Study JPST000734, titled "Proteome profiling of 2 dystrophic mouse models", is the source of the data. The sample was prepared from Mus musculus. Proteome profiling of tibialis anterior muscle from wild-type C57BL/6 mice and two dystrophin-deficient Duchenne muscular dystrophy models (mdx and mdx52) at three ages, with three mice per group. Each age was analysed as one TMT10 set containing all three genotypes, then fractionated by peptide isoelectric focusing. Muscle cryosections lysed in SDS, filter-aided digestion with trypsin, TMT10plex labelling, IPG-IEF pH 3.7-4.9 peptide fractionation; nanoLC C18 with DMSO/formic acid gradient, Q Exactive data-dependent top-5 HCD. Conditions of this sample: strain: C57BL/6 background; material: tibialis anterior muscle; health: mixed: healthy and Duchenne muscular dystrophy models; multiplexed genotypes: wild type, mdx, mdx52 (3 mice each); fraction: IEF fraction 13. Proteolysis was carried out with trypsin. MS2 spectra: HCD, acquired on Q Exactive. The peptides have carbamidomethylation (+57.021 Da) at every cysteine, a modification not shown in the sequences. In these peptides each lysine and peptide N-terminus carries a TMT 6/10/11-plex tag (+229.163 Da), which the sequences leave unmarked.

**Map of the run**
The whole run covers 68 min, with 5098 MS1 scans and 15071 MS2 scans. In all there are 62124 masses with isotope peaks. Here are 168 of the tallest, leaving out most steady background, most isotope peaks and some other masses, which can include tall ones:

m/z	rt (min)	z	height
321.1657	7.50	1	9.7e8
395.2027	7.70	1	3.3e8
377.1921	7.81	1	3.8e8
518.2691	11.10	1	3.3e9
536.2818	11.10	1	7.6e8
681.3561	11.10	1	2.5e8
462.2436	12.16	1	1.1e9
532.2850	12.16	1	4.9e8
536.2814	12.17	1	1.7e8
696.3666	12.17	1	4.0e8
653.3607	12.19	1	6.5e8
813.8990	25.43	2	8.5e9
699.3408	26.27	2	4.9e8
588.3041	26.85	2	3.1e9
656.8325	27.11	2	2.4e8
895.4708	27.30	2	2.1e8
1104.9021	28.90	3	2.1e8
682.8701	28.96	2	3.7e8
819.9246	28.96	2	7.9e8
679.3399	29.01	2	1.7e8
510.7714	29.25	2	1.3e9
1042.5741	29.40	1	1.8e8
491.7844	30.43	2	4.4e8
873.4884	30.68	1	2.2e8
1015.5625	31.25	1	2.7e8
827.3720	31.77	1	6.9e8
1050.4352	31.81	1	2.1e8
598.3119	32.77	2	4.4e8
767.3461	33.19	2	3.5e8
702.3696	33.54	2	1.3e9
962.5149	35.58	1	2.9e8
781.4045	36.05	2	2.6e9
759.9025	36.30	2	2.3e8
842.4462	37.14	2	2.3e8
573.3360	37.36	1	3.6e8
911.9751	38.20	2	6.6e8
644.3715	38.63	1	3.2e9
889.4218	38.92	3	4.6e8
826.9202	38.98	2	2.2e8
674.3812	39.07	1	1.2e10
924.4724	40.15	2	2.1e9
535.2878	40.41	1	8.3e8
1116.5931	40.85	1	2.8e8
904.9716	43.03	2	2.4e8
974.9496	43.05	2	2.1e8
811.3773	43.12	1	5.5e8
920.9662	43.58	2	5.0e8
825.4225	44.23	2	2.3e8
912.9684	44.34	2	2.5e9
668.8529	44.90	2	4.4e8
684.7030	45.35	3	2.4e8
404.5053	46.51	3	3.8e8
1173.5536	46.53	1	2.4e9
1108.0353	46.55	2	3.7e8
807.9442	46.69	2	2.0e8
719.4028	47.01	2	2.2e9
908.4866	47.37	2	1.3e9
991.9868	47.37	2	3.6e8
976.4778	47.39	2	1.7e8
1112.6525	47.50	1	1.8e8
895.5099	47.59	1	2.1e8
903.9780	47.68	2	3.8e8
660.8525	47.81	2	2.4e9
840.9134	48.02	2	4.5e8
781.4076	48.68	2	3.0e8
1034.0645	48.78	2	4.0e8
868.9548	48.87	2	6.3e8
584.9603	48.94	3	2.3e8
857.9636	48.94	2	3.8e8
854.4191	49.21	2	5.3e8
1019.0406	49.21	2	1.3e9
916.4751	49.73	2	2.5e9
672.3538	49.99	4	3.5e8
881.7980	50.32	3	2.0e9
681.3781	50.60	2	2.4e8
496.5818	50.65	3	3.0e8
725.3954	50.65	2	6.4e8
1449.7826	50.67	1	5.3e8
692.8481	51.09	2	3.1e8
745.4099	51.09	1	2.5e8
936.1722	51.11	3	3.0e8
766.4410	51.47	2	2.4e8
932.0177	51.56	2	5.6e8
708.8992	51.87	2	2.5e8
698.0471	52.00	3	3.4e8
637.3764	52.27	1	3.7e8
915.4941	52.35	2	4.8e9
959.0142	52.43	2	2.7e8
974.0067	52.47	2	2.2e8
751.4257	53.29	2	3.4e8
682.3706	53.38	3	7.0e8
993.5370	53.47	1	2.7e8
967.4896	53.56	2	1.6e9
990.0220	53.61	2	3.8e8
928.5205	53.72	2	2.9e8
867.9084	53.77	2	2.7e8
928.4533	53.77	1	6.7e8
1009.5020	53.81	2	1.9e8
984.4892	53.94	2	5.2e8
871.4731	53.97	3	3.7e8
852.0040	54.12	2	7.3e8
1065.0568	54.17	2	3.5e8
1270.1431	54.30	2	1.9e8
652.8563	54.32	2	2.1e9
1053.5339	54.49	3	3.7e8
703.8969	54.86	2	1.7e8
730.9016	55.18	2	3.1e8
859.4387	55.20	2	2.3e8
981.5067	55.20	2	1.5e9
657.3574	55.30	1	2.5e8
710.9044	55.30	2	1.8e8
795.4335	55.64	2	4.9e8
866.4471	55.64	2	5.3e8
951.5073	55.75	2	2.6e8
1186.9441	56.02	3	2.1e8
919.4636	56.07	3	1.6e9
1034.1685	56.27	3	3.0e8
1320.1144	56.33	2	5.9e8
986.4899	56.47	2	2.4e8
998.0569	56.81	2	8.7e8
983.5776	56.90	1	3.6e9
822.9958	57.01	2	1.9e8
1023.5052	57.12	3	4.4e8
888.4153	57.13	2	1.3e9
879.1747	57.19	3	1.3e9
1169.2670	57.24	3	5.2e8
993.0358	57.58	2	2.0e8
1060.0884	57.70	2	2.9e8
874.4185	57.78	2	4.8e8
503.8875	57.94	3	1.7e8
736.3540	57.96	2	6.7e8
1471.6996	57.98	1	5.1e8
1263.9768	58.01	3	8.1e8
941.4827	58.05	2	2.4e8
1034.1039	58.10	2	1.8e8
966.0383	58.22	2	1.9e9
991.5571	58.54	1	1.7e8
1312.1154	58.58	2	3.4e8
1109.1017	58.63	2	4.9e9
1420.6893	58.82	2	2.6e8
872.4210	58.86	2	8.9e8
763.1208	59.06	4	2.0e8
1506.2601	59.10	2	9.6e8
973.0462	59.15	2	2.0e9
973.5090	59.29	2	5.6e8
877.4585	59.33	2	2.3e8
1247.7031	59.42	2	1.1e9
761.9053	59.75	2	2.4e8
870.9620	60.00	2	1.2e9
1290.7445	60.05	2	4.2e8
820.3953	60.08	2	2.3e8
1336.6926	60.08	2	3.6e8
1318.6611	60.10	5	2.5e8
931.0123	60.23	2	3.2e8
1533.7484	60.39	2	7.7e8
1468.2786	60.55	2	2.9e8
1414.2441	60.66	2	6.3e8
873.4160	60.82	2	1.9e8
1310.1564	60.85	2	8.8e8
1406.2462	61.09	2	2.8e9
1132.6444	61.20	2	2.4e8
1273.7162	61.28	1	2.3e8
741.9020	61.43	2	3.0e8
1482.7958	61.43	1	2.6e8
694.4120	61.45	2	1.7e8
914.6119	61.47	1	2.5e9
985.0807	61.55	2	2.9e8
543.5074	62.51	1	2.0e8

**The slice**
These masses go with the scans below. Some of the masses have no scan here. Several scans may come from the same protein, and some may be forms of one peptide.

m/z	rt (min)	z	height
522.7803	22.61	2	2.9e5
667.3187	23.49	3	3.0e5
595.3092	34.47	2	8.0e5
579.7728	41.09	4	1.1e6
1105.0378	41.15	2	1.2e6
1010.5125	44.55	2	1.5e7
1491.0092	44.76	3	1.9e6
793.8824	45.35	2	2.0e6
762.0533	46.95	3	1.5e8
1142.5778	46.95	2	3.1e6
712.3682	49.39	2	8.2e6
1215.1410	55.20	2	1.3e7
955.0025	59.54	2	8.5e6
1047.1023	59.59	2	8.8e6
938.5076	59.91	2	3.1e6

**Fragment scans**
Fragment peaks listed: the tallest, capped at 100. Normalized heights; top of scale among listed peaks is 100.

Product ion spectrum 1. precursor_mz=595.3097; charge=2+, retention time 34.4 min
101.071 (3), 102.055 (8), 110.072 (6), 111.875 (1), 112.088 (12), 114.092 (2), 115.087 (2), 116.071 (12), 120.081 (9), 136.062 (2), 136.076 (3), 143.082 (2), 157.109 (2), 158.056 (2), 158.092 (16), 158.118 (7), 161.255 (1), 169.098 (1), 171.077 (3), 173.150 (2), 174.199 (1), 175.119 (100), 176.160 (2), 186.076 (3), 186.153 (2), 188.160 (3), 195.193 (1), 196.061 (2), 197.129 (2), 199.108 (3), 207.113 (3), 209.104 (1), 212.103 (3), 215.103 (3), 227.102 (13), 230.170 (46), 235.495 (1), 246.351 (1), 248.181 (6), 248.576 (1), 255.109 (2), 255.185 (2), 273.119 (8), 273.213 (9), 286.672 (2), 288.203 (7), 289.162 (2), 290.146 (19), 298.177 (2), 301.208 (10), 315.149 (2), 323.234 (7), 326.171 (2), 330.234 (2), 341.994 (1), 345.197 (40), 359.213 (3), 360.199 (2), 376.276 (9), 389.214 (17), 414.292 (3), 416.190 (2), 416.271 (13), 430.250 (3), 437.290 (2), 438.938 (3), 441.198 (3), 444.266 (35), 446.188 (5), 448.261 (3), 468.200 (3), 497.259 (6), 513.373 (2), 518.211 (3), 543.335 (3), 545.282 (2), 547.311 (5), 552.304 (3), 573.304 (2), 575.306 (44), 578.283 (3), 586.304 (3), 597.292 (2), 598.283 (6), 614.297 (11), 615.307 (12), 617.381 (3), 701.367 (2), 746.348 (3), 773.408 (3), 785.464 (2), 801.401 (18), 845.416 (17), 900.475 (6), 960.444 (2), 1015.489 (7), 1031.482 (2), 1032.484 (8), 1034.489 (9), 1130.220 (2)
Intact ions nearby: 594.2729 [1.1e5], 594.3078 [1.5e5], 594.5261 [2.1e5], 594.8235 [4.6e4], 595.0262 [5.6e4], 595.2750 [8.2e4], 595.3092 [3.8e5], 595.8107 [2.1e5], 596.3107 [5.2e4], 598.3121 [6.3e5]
Putative IDs: {"DVMPEVN(+0.98)R": "strong, 90%"}
Assigned peaks:
mz,ion
175.119,y1
290.146,y2
389.214,y3
615.307,y5
746.348,y6
845.416,y7
345.197,b1
444.266,b2
575.306,b3
801.401,b5
900.475,b6
1015.489,b7
157.109,y1-18
158.092,y1-17
273.119,y2-17
598.283,y5-17
416.271,a2
547.311,a3
773.408,a5
586.304,precursor-18(2+)
199.108,internal PE-28
215.103,internal VN(+0.98)
227.102,internal PE
326.171,internal PEV
441.198,internal PEVN(+0.98)
102.055,immonium E
112.088,immonium R-17
230.170,cleaved tag

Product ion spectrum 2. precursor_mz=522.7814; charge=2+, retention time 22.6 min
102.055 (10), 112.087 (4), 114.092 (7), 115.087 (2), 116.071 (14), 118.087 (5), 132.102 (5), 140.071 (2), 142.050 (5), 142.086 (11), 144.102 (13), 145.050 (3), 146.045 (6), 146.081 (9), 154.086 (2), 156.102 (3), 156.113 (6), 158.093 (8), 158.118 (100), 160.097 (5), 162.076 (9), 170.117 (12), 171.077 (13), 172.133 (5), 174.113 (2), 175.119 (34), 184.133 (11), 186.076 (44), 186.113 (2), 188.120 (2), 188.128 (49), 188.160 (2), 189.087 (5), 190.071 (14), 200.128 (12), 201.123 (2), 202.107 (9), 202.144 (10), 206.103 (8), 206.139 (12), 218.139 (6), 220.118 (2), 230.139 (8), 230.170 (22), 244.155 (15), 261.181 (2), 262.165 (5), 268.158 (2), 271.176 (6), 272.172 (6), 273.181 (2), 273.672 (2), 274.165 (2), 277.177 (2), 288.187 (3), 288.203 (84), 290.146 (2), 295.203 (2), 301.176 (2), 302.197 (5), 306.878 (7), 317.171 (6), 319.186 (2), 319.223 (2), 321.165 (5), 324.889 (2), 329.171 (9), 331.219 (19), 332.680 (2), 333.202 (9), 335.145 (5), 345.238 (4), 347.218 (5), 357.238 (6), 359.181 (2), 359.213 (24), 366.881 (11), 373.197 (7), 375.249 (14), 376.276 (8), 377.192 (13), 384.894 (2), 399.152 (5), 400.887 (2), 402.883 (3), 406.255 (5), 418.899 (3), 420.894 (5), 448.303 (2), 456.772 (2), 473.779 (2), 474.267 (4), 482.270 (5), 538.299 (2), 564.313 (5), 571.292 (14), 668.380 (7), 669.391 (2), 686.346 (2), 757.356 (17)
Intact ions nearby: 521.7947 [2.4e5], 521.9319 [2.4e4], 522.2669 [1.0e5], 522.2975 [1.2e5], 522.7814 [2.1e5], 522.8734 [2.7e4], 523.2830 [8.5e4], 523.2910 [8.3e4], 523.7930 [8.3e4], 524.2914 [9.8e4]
Putative IDs: {"EPDADIR": "very weak, 35%"}
Assigned peaks:
mz,ion
175.119,y1
288.203,y2
474.267,y4
686.346,y6
359.213,b1
571.292,b3
757.356,b5
158.093,y1-17
271.176,y2-17
331.219,a1
399.152,internal PDAD
102.055,immonium E
112.087,immonium R-17
230.170,cleaved tag

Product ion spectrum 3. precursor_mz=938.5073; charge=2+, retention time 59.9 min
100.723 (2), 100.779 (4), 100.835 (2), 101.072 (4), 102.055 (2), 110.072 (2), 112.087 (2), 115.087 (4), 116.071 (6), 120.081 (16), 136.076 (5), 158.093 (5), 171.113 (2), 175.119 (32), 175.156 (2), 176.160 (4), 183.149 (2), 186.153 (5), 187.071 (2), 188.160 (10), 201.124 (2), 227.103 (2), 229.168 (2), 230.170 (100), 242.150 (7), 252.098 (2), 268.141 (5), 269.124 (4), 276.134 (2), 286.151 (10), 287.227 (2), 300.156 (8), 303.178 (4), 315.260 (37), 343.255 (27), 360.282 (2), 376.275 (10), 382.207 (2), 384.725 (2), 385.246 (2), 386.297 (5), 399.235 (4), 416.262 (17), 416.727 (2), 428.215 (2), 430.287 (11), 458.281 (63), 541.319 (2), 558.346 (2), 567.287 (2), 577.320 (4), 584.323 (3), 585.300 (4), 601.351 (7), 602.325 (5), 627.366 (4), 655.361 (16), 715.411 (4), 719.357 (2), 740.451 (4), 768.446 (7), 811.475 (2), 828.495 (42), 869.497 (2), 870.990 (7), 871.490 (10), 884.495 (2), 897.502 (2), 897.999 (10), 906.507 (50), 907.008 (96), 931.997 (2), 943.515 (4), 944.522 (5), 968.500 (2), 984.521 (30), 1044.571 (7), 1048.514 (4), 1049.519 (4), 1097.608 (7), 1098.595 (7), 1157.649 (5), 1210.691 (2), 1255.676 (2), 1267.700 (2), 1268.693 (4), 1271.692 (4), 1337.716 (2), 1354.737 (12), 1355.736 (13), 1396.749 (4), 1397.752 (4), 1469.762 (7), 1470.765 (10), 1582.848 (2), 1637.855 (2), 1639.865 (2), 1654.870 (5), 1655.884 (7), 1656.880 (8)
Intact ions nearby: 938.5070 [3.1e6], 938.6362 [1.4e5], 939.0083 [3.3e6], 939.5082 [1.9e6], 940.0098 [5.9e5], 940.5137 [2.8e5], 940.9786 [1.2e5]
Putative IDs: {"IDM(+15.99)NLTDLLGELQR": "very strong, 99%"}
Assigned peaks:
mz,ion
175.119,y1
303.178,y2
416.262,y3
602.325,y5
715.411,y6
828.495,y7
943.515,y8
1044.571,y9
1157.649,y10
1271.692,y11
343.255,b1
458.281,b2
719.357,b4
1048.514,b7
158.093,y1-17
286.151,y2-17
399.235,y3-17
585.300,y5-17
811.475,y7-17
1354.737,y12-64
1469.762,y13-64
541.319,b3-64
655.361,b4-64
768.446,b5-64
869.497,b6-64
984.521,b7-64
1097.608,b8-64
1210.691,b9-64
1396.749,b11-64
315.260,a1
430.287,a2
577.320,a3
906.507,precursor-64(2+)
300.156,internal LGE
428.215,internal GELQ
101.072,immonium Q
102.055,immonium E
112.087,immonium R-17
230.170,cleaved tag
907.008,precursor-64(2+) isotope
944.522,y8 isotope
1049.519,b7 isotope
1355.736,y12-64 isotope
1397.752,b11-64 isotope
1470.765,y13-64 isotope

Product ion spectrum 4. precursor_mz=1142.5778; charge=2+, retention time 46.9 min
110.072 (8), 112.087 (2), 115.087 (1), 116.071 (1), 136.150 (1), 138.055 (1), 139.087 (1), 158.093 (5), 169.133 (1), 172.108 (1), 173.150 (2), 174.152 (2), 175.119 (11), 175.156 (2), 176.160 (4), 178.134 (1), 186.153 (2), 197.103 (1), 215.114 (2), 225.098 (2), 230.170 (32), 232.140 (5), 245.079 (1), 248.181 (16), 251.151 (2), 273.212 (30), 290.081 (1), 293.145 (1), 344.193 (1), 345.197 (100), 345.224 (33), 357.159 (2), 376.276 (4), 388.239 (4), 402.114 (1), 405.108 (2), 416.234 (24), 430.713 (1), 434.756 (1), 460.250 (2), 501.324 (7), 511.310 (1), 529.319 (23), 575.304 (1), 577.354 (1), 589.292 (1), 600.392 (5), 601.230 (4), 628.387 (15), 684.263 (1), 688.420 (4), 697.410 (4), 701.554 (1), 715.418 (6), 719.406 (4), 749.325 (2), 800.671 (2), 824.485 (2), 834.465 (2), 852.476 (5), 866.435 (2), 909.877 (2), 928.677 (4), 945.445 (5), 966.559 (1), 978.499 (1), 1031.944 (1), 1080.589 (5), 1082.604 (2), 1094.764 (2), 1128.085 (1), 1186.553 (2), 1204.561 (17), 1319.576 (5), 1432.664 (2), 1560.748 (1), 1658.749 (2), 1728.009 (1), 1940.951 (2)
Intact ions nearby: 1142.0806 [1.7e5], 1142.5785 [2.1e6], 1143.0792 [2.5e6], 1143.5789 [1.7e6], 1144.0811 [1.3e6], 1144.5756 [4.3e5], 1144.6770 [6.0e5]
Putative IDs: {"N(+0.98)ALVSHLDGTTPVCEDIGR": "very strong, 99%"}
Assigned peaks:
mz,ion
175.119,y1
232.140,y2
345.224,y3
460.250,y4
589.292,y5
749.325,y6
945.445,y8
1204.561,y11
1319.576,y12
1432.664,y13
345.197,b1
416.234,b2
529.319,b3
628.387,b4
715.418,b5
852.476,b6
1080.589,b8
158.093,y1-17
215.114,y2-17
1186.553,y11-18
511.310,b3-18
697.410,b5-18
834.465,b6-18
388.239,a2
501.324,a3
600.392,a4
824.485,a6
197.103,internal SH-28
225.098,internal SH
245.079,internal ED
251.151,internal HL
290.081,internal CE
357.159,internal PVC
405.108,internal CED
601.230,internal PVCED
110.072,immonium H
112.087,immonium R-17
230.170,cleaved tag

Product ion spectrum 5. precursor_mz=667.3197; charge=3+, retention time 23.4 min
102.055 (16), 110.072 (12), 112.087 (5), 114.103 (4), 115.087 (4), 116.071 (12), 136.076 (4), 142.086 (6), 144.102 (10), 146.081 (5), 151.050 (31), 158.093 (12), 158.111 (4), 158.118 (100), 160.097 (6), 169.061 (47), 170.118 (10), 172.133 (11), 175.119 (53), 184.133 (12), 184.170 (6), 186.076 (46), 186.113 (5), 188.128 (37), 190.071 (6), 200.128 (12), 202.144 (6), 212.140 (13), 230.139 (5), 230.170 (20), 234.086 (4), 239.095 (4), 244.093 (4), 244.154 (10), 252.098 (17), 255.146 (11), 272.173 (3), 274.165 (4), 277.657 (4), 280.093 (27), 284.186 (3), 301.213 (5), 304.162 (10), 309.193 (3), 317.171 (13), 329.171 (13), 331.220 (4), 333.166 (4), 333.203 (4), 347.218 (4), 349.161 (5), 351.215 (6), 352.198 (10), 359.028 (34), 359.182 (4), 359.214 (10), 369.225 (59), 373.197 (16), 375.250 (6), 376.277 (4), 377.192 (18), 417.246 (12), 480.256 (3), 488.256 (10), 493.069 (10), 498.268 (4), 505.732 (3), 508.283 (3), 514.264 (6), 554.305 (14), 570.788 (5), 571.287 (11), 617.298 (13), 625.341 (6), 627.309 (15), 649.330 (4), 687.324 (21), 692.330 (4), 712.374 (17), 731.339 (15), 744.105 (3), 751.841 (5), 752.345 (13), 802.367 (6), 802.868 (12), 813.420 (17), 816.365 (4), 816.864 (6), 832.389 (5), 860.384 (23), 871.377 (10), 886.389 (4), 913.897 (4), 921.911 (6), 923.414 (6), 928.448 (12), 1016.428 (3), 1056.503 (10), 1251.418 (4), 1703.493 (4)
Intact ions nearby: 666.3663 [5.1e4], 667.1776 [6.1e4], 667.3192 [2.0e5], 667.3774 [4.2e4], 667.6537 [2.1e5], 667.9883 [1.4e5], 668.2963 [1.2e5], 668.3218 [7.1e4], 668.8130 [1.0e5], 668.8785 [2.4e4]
Putative IDs: {"EEENEIREDEEPPR": "very strong, 99%"}
Assigned peaks:
mz,ion
175.119,y1
272.173,y2
369.225,y3
498.268,y4
627.309,y5
871.377,y7
570.788,y9(2+)
692.330,y11(2+)
359.214,b1
488.256,b2
617.298,b3
731.339,b4
860.384,b5
687.324,b9(2+)
751.841,b10(2+)
816.365,b11(2+)
158.093,y1-17
255.146,y2-17
351.215,y3-18
352.198,y3-17
480.256,y4-18
505.732,y8-17(2+)
331.220,a1
832.389,a5
514.264,internal IRED
102.055,immonium E
112.087,immonium R-17
230.170,cleaved tag
816.864,b11(2+) isotope

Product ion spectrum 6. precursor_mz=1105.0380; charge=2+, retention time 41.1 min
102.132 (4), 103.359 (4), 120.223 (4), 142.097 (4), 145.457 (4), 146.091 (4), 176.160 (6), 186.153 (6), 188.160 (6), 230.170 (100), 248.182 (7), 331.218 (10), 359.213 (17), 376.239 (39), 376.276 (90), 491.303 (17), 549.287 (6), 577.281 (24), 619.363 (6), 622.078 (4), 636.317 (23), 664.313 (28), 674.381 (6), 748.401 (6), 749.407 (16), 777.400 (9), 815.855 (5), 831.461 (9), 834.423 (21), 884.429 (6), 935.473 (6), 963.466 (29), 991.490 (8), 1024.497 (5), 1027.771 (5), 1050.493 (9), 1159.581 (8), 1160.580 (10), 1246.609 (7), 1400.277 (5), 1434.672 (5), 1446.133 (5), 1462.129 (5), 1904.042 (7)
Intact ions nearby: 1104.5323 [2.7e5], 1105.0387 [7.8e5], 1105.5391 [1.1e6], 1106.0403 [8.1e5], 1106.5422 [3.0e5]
Putative IDs: {"EW(+31.99)SLGESPAGGEEQDK": "strong, 90%"}
Assigned peaks:
mz,ion
376.276,y1
491.303,y2
619.363,y3
748.401,y4
991.490,y7
1159.581,y9
1246.609,y10
359.213,b1
577.281,b2
664.313,b3
777.400,b4
834.423,b5
963.466,b6
1050.493,b7
331.218,a1
549.287,a2
636.317,a3
749.407,a4
935.473,a6
230.170,cleaved tag
1160.580,y9 isotope

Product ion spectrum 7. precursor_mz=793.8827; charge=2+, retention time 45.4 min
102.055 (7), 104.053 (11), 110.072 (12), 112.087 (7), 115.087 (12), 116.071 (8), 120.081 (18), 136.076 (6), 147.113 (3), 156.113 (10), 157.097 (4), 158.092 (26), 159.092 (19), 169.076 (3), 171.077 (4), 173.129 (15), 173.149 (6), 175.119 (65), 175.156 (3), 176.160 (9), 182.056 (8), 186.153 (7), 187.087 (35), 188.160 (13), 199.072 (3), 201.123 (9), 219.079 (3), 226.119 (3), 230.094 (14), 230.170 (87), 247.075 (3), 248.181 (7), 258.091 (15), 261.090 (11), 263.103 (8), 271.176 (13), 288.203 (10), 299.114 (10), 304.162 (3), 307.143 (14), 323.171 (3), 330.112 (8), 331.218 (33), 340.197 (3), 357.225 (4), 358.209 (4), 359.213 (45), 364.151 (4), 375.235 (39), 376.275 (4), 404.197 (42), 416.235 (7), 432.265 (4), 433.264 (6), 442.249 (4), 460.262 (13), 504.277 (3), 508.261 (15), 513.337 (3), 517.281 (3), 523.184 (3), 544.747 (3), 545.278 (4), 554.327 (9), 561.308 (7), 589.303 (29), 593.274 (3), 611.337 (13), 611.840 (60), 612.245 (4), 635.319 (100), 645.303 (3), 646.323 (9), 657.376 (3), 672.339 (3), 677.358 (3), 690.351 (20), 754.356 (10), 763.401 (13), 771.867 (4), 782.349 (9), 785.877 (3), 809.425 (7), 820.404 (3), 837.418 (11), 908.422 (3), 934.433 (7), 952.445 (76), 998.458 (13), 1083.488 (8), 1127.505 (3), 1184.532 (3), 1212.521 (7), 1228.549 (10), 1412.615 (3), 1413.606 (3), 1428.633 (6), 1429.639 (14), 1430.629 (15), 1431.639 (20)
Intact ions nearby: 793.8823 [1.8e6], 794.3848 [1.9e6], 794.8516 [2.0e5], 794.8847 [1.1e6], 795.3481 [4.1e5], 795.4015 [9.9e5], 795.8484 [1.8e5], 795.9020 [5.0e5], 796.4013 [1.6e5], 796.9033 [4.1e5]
Putative IDs: {"ETETFDMESLR": "very strong, 99%"}
Assigned peaks:
mz,ion
175.119,y1
288.203,y2
375.235,y3
504.277,y4
635.319,y5
998.458,y8
1127.505,y9
1228.549,y10
359.213,b1
460.262,b2
589.303,b3
690.351,b4
837.418,b5
952.445,b6
1083.488,b7
1212.521,b8
158.092,y1-17
271.176,y2-17
357.225,y3-18
358.209,y3-17
442.249,b2-18
672.339,b4-18
934.433,b6-18
331.218,a1
432.265,a2
561.308,a3
809.425,a5
1184.532,a8
173.129,internal SL-28
201.123,internal SL
219.079,internal DM-28
247.075,internal DM
261.090,internal ME
263.103,internal FD
364.151,internal TFD
523.184,internal FDME
102.055,immonium E
104.053,immonium M
112.087,immonium R-17
120.081,immonium F
230.170,cleaved tag

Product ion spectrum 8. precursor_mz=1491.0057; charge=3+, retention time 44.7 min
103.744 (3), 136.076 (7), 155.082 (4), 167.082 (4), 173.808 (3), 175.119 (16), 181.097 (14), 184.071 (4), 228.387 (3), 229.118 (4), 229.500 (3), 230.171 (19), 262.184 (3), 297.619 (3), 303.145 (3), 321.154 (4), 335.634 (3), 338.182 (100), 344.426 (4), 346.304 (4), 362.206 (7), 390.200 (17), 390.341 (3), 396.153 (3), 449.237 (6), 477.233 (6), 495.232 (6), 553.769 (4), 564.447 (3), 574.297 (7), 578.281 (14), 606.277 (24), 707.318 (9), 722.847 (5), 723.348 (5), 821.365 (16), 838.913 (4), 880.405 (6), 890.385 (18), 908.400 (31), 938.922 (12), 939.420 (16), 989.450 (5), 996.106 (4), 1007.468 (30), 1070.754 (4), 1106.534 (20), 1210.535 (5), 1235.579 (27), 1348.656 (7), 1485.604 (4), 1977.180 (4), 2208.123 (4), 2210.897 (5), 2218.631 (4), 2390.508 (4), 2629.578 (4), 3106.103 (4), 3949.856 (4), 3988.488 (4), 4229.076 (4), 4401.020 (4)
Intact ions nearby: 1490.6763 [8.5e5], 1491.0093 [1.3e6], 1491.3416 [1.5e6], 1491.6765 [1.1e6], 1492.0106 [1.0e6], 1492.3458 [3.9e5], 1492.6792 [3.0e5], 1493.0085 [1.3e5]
Putative IDs: {"CSETGGSVVELPTVSQEPSGPSDSETDCM(+15.99)YGN(+0.98)GKDYR": "moderate, 70%", "CSETGGSVVELPTVSQEPSGPSDSETDCM(+15.99)YGNGKDYR picked at isotope +1": "very weak, 10%"}
Assigned peaks (top candidate):
mz,ion
175.119,y1
338.182,y2
390.200,b1
477.233,b2
606.277,b3
707.318,b4
821.365,b6
908.400,b7
1007.468,b8
1106.534,b9
1235.579,b10
1348.656,b11
321.154,y2-17
890.385,b7-18
989.450,b8-18
362.206,a1
449.237,a2
578.281,a3
880.405,a7
155.082,internal GP
229.118,internal VE
136.076,immonium Y
230.171,cleaved tag

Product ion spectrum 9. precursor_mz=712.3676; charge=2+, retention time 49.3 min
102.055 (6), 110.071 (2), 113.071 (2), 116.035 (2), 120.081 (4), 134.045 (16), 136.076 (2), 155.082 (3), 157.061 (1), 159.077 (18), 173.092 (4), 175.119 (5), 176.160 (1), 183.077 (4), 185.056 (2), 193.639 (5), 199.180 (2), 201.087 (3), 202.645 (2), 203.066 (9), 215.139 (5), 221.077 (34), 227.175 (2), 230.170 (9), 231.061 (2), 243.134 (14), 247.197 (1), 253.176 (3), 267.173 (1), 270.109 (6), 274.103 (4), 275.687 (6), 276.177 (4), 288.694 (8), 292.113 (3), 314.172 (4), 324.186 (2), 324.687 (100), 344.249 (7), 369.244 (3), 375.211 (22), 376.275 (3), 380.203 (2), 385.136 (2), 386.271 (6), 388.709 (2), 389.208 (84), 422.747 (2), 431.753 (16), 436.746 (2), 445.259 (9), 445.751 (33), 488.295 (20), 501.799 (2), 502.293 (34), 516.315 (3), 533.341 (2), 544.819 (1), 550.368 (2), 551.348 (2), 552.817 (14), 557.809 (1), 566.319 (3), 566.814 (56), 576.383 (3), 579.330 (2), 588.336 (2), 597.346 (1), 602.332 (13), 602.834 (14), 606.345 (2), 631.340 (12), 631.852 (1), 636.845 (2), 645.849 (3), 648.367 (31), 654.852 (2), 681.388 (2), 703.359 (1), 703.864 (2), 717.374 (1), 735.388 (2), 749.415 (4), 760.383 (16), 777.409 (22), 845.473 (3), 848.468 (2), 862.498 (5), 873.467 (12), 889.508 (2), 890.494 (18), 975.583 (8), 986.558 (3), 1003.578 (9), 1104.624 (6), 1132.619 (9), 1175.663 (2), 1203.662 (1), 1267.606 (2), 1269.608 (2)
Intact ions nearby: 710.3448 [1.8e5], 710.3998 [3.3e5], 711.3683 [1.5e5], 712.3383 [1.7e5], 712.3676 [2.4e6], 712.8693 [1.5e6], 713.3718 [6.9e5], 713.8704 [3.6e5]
Putative IDs: {"RFDEILEASD": "very strong, 99%"}
Assigned peaks:
mz,ion
134.045,y1
221.077,y2
292.113,y3
386.271,b1
533.341,b2
648.367,b3
777.409,b4
890.494,b5
445.751,b5(2+)
1003.578,b6
502.293,b6(2+)
1132.619,b7
566.814,b7(2+)
1203.662,b8
602.332,b8(2+)
645.849,b9(2+)
116.035,y1-18
203.066,y2-18
274.103,y3-18
516.315,b2-17
631.340,b3-17
760.383,b4-17
873.467,b5-17
436.746,b5-18(2+)
986.558,b6-17
557.809,b7-18(2+)
636.845,b9-18(2+)
749.415,a4
862.498,a5
975.583,a6
1104.624,a7
1175.663,a8
703.359,precursor-18(2+)
159.077,internal AS
173.092,internal EA-28
183.077,internal EA-18
199.180,internal IL-28
201.087,internal EA
215.139,internal EI-28
227.175,internal IL
243.134,internal EI
314.172,internal LEA
102.055,immonium E
120.081,immonium F
230.170,cleaved tag
602.834,b8(2+) isotope
703.864,precursor-18(2+) isotope

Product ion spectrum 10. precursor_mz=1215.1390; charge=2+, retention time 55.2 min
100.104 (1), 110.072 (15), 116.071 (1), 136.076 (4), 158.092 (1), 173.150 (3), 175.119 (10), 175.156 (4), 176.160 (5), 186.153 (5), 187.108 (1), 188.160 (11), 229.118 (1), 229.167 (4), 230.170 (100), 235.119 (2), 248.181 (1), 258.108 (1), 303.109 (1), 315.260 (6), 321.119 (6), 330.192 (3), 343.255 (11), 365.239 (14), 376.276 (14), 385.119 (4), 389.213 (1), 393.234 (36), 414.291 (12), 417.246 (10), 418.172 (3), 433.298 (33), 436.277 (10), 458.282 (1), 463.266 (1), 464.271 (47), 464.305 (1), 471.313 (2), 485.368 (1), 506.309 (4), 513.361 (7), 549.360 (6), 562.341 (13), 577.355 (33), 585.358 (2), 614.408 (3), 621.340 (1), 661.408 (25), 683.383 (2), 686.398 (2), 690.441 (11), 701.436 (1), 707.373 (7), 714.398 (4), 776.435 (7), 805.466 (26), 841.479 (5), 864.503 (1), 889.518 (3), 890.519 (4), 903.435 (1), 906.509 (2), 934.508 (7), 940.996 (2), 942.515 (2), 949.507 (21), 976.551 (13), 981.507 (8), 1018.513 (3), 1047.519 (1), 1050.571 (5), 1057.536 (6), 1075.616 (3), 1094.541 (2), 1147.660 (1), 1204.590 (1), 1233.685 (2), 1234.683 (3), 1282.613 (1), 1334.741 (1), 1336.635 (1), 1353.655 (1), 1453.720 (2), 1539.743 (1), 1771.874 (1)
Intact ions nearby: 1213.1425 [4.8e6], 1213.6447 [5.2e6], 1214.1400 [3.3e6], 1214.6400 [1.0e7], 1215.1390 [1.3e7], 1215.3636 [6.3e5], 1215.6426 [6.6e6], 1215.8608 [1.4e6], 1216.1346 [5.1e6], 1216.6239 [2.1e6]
Putative IDs: {"YALLDECTSAVSIDVEGK picked at isotope +1": "very strong, 99%"}
Assigned peaks:
mz,ion
376.276,y1
433.298,y2
562.341,y3
661.408,y4
776.435,y5
889.518,y6
976.551,y7
1075.616,y8
1233.685,y10
1334.741,y11
393.234,b1
464.271,b2
577.355,b3
690.441,b4
805.466,b5
934.508,b6
1094.541,b7
1282.613,b9
1353.655,b10
365.239,a1
436.277,a2
549.360,a3
906.509,a6
187.108,internal VS
229.118,internal LD
136.076,immonium Y
230.170,cleaved tag
890.519,y6 isotope
1234.683,y10 isotope

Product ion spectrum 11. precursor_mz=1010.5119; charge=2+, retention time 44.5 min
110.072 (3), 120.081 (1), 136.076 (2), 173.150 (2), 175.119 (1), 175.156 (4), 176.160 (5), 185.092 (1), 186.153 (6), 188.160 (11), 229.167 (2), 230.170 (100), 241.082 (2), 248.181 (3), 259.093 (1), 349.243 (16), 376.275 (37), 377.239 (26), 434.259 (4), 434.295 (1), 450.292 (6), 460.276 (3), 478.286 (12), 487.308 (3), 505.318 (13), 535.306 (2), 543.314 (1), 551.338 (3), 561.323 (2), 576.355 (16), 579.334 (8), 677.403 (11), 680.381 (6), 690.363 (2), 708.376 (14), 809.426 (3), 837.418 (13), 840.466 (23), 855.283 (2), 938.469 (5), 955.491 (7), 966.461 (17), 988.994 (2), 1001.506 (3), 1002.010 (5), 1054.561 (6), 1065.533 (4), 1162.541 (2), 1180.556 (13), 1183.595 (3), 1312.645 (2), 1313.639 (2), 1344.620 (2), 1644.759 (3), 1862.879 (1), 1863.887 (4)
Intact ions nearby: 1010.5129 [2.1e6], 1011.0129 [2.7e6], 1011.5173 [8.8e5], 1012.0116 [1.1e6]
Putative IDs: {"FTTEEEVDYTAEK": "very strong, 99%"}
Assigned peaks:
mz,ion
376.275,y1
505.318,y2
576.355,y3
677.403,y4
840.466,y5
955.491,y6
1054.561,y7
1183.595,y8
1312.645,y9
377.239,b1
478.286,b2
579.334,b3
708.376,b4
837.418,b5
966.461,b6
1065.533,b7
1180.556,b8
1644.759,b12
487.308,y2-18
938.469,y6-17
460.276,b2-18
561.323,b3-18
690.363,b4-18
1162.541,b8-18
349.243,a1
450.292,a2
551.338,a3
680.381,a4
809.426,a5
1001.506,precursor-18(2+)
241.082,internal EE-18
259.093,internal EE
120.081,immonium F
136.076,immonium Y
230.170,cleaved tag
1002.010,precursor-18(2+) isotope
1313.639,y9 isotope

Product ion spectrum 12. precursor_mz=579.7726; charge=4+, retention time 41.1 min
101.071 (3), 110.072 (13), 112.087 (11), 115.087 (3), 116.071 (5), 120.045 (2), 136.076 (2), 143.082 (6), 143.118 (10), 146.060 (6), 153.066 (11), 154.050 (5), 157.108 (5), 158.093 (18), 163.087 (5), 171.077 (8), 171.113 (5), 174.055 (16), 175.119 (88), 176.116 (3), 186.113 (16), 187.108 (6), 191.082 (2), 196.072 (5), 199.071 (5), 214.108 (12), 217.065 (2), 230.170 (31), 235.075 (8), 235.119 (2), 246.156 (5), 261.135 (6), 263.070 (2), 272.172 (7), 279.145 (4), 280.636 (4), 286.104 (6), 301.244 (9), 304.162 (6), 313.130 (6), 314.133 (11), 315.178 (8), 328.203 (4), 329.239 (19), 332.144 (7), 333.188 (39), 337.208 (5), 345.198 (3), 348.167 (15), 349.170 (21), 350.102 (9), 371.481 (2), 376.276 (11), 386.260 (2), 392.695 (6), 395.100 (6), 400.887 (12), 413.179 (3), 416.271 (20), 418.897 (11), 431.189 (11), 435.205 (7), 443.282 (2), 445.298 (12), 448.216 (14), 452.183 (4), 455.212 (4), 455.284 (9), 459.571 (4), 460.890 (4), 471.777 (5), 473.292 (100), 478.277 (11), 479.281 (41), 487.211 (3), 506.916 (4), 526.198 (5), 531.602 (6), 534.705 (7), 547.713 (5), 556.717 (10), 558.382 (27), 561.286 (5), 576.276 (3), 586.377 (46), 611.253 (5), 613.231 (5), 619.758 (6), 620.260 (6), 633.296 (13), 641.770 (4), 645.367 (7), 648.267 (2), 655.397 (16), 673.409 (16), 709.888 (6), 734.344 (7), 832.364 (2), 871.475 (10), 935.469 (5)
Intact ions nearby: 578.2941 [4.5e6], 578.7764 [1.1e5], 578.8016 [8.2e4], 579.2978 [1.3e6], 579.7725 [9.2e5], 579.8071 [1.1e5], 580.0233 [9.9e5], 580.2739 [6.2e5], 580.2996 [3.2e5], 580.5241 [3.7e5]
Putative IDs: {"VSGISM(+15.99)DVAVPENTGQDSAR with a calcium ion in place of two protons (+37.947 Da) (unlocalised)": "strong, 90%"}
Assigned peaks:
mz,ion
175.119,y1
246.156,y2
333.188,y3
448.216,y4
576.276,y5
633.296,y6
734.344,y7
556.717,y10(2+)
641.770,y12(2+)
329.239,b1
416.271,b2
473.292,b3
586.377,b4
673.409,b5
935.469,b7
157.108,y1-18
158.093,y1-17
315.178,y3-18
431.189,y4-17
547.713,y10-18(2+)
455.284,b3-18
655.397,b5-18
871.475,b7-64
301.244,a1
445.298,a3
558.382,a4
143.118,internal GI-28
171.113,internal GI
217.065,internal SM(+15.99)-18
235.075,internal SM(+15.99)
263.070,internal M(+15.99)D
350.102,internal SM(+15.99)D
101.071,immonium Q
112.087,immonium R-17
230.170,cleaved tag

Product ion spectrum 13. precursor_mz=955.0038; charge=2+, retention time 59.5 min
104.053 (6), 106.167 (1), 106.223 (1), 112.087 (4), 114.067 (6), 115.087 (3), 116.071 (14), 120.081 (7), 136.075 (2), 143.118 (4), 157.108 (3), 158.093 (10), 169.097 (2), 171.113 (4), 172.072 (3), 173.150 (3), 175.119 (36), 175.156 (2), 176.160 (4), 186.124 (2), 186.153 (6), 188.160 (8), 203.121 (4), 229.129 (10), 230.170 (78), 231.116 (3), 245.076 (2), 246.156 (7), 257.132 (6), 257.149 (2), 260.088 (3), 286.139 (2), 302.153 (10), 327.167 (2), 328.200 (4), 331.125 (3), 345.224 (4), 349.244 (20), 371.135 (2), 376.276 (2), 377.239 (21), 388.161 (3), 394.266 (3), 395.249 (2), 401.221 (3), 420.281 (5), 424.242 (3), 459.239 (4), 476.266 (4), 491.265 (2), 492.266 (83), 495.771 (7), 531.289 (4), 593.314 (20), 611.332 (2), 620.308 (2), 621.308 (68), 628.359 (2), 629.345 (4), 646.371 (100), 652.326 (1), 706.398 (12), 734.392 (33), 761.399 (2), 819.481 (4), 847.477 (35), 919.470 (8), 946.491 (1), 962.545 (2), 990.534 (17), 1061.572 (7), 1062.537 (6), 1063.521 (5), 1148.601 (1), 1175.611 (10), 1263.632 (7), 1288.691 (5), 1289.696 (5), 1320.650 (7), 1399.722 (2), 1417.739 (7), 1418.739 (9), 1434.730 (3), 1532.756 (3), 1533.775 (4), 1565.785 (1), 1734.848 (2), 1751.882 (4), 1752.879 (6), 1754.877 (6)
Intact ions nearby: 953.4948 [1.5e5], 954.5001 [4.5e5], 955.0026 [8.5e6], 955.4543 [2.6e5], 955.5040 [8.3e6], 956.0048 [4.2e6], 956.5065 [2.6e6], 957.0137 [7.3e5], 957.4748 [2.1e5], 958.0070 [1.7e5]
Putative IDs: {"FDEILE(+14.02)ASDGIMVAR": "strong, 90%"}
Assigned peaks:
mz,ion
175.119,y1
246.156,y2
345.224,y3
476.266,y4
646.371,y6
761.399,y7
919.470,y9
1175.611,y11
1288.691,y12
1417.739,y13
1532.756,y14
377.239,b1
492.266,b2
621.308,b3
734.392,b4
847.477,b5
990.534,b6
1061.572,b7
1148.601,b8
1263.632,b9
1320.650,b10
157.108,y1-18
158.093,y1-17
229.129,y2-17
328.200,y3-17
459.239,y4-17
629.345,y6-17
1399.722,y13-18
349.244,a1
593.314,a3
706.398,a4
819.481,a5
962.545,a6
946.491,precursor-17(2+)
143.118,internal GI-28
171.113,internal GI
203.121,internal MV-28
231.116,internal MV
245.076,internal DE
257.149,internal LE(+14.02)
260.088,internal SDG
286.139,internal DGI
302.153,internal GIM
331.125,internal ASDG
401.221,internal GIMV
104.053,immonium M
112.087,immonium R-17
120.081,immonium F
230.170,cleaved tag
1289.696,y12 isotope
1418.739,y13 isotope

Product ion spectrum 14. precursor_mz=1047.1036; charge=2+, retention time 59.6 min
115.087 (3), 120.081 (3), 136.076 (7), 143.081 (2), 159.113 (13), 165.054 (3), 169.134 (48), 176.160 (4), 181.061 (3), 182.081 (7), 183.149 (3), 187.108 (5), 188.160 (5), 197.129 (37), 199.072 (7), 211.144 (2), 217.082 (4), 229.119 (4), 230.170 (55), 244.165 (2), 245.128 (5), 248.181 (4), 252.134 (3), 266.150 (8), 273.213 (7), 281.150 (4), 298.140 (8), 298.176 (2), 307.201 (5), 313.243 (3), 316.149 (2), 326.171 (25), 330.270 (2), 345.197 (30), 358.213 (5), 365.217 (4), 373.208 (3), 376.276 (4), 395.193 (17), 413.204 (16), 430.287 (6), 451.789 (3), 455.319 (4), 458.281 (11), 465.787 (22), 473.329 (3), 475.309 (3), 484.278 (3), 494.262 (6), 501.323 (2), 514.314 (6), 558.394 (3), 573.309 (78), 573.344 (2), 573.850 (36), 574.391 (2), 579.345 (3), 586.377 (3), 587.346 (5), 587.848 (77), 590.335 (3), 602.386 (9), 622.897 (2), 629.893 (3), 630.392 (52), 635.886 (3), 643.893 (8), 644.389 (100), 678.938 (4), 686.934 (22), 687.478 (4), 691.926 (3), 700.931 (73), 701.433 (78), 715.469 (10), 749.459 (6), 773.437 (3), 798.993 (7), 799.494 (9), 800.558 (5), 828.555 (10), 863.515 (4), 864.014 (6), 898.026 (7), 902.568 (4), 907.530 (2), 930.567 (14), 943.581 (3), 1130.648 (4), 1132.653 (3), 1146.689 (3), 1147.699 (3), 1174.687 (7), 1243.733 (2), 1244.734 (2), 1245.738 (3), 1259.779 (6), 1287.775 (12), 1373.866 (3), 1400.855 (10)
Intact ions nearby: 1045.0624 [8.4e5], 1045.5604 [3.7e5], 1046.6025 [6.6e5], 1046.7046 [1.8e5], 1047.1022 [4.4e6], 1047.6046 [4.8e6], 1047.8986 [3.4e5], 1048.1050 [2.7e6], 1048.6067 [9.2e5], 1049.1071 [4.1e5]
Putative IDs: {"DLDKPFLLPVESVY": "very strong, 99%"}
Assigned peaks:
mz,ion
182.081,y1
281.150,y2
345.197,b1
458.281,b2
573.309,b3
930.567,b4
1174.687,b6
1287.775,b7
644.389,b7(2+)
1400.855,b8
700.931,b8(2+)
749.459,b9(2+)
798.993,b10(2+)
863.515,b11(2+)
691.926,b8-18(2+)
898.026,b12-18(2+)
430.287,a2
902.568,a4
1146.689,a6
1259.779,a7
298.140,internal VES-18
316.149,internal VES
326.171,internal PVE
358.213,internal PFL
413.204,internal PVES
586.377,internal LDK
602.386,internal KPF
715.469,internal KPFL
120.081,immonium F
136.076,immonium Y
230.170,cleaved tag
701.433,b8(2+) isotope
799.494,b10(2+) isotope
864.014,b11(2+) isotope
1147.699,a6 isotope

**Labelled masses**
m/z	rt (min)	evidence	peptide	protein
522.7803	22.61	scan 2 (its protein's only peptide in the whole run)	EPDADIR (only a guess)	Hgh1, if the peptide is right (rests on one peptide)
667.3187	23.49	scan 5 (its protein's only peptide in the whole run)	EEENEIREDEEPPR	Zfp91 (rests on one peptide)
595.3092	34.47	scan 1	DVMPEVN(+0.98)R	Gpi
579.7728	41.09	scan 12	VSGISM(+15.99)DVAVPENTGQDSAR + a calcium ion in place of two protons (+37.947 Da) (site open)	Hspg2
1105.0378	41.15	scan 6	EW(+31.99)SLGESPAGGEEQDK	Mybpc1
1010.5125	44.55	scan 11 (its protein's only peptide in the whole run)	FTTEEEVDYTAEK	Nfs1 (rests on one peptide)
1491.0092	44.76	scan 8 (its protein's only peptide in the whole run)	CSETGGSVVELPTVSQEPSGPSDSETDCM(+15.99)YGN(+0.98)GKDYR (uncertain)	Plg, if the peptide is right (rests on one peptide)
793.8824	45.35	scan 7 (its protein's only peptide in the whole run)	ETETFDMESLR	Taok3 (rests on one peptide)
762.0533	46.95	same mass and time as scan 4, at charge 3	N(+0.98)ALVSHLDGTTPVCEDIGR	Uqcrc1
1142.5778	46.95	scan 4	N(+0.98)ALVSHLDGTTPVCEDIGR	Uqcrc1
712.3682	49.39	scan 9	RFDEILEASD	Pkm
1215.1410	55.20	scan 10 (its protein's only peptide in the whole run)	YALLDECTSAVSIDVEGK picked at isotope +1	Abcd1 (or a close relative) (rests on one peptide)
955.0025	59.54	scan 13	FDEILE(+14.02)ASDGIMVAR	Pkm
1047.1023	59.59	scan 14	DLDKPFLLPVESVY	Tufm
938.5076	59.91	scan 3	IDM(+15.99)NLTDLLGELQR	Sec23a (or a close relative)

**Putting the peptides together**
- Scans 9 and 13: 2 peptides of Pyruvate kinase PKM (Pkm, P52480). These scans cover residues 279-294 of its 531 residues.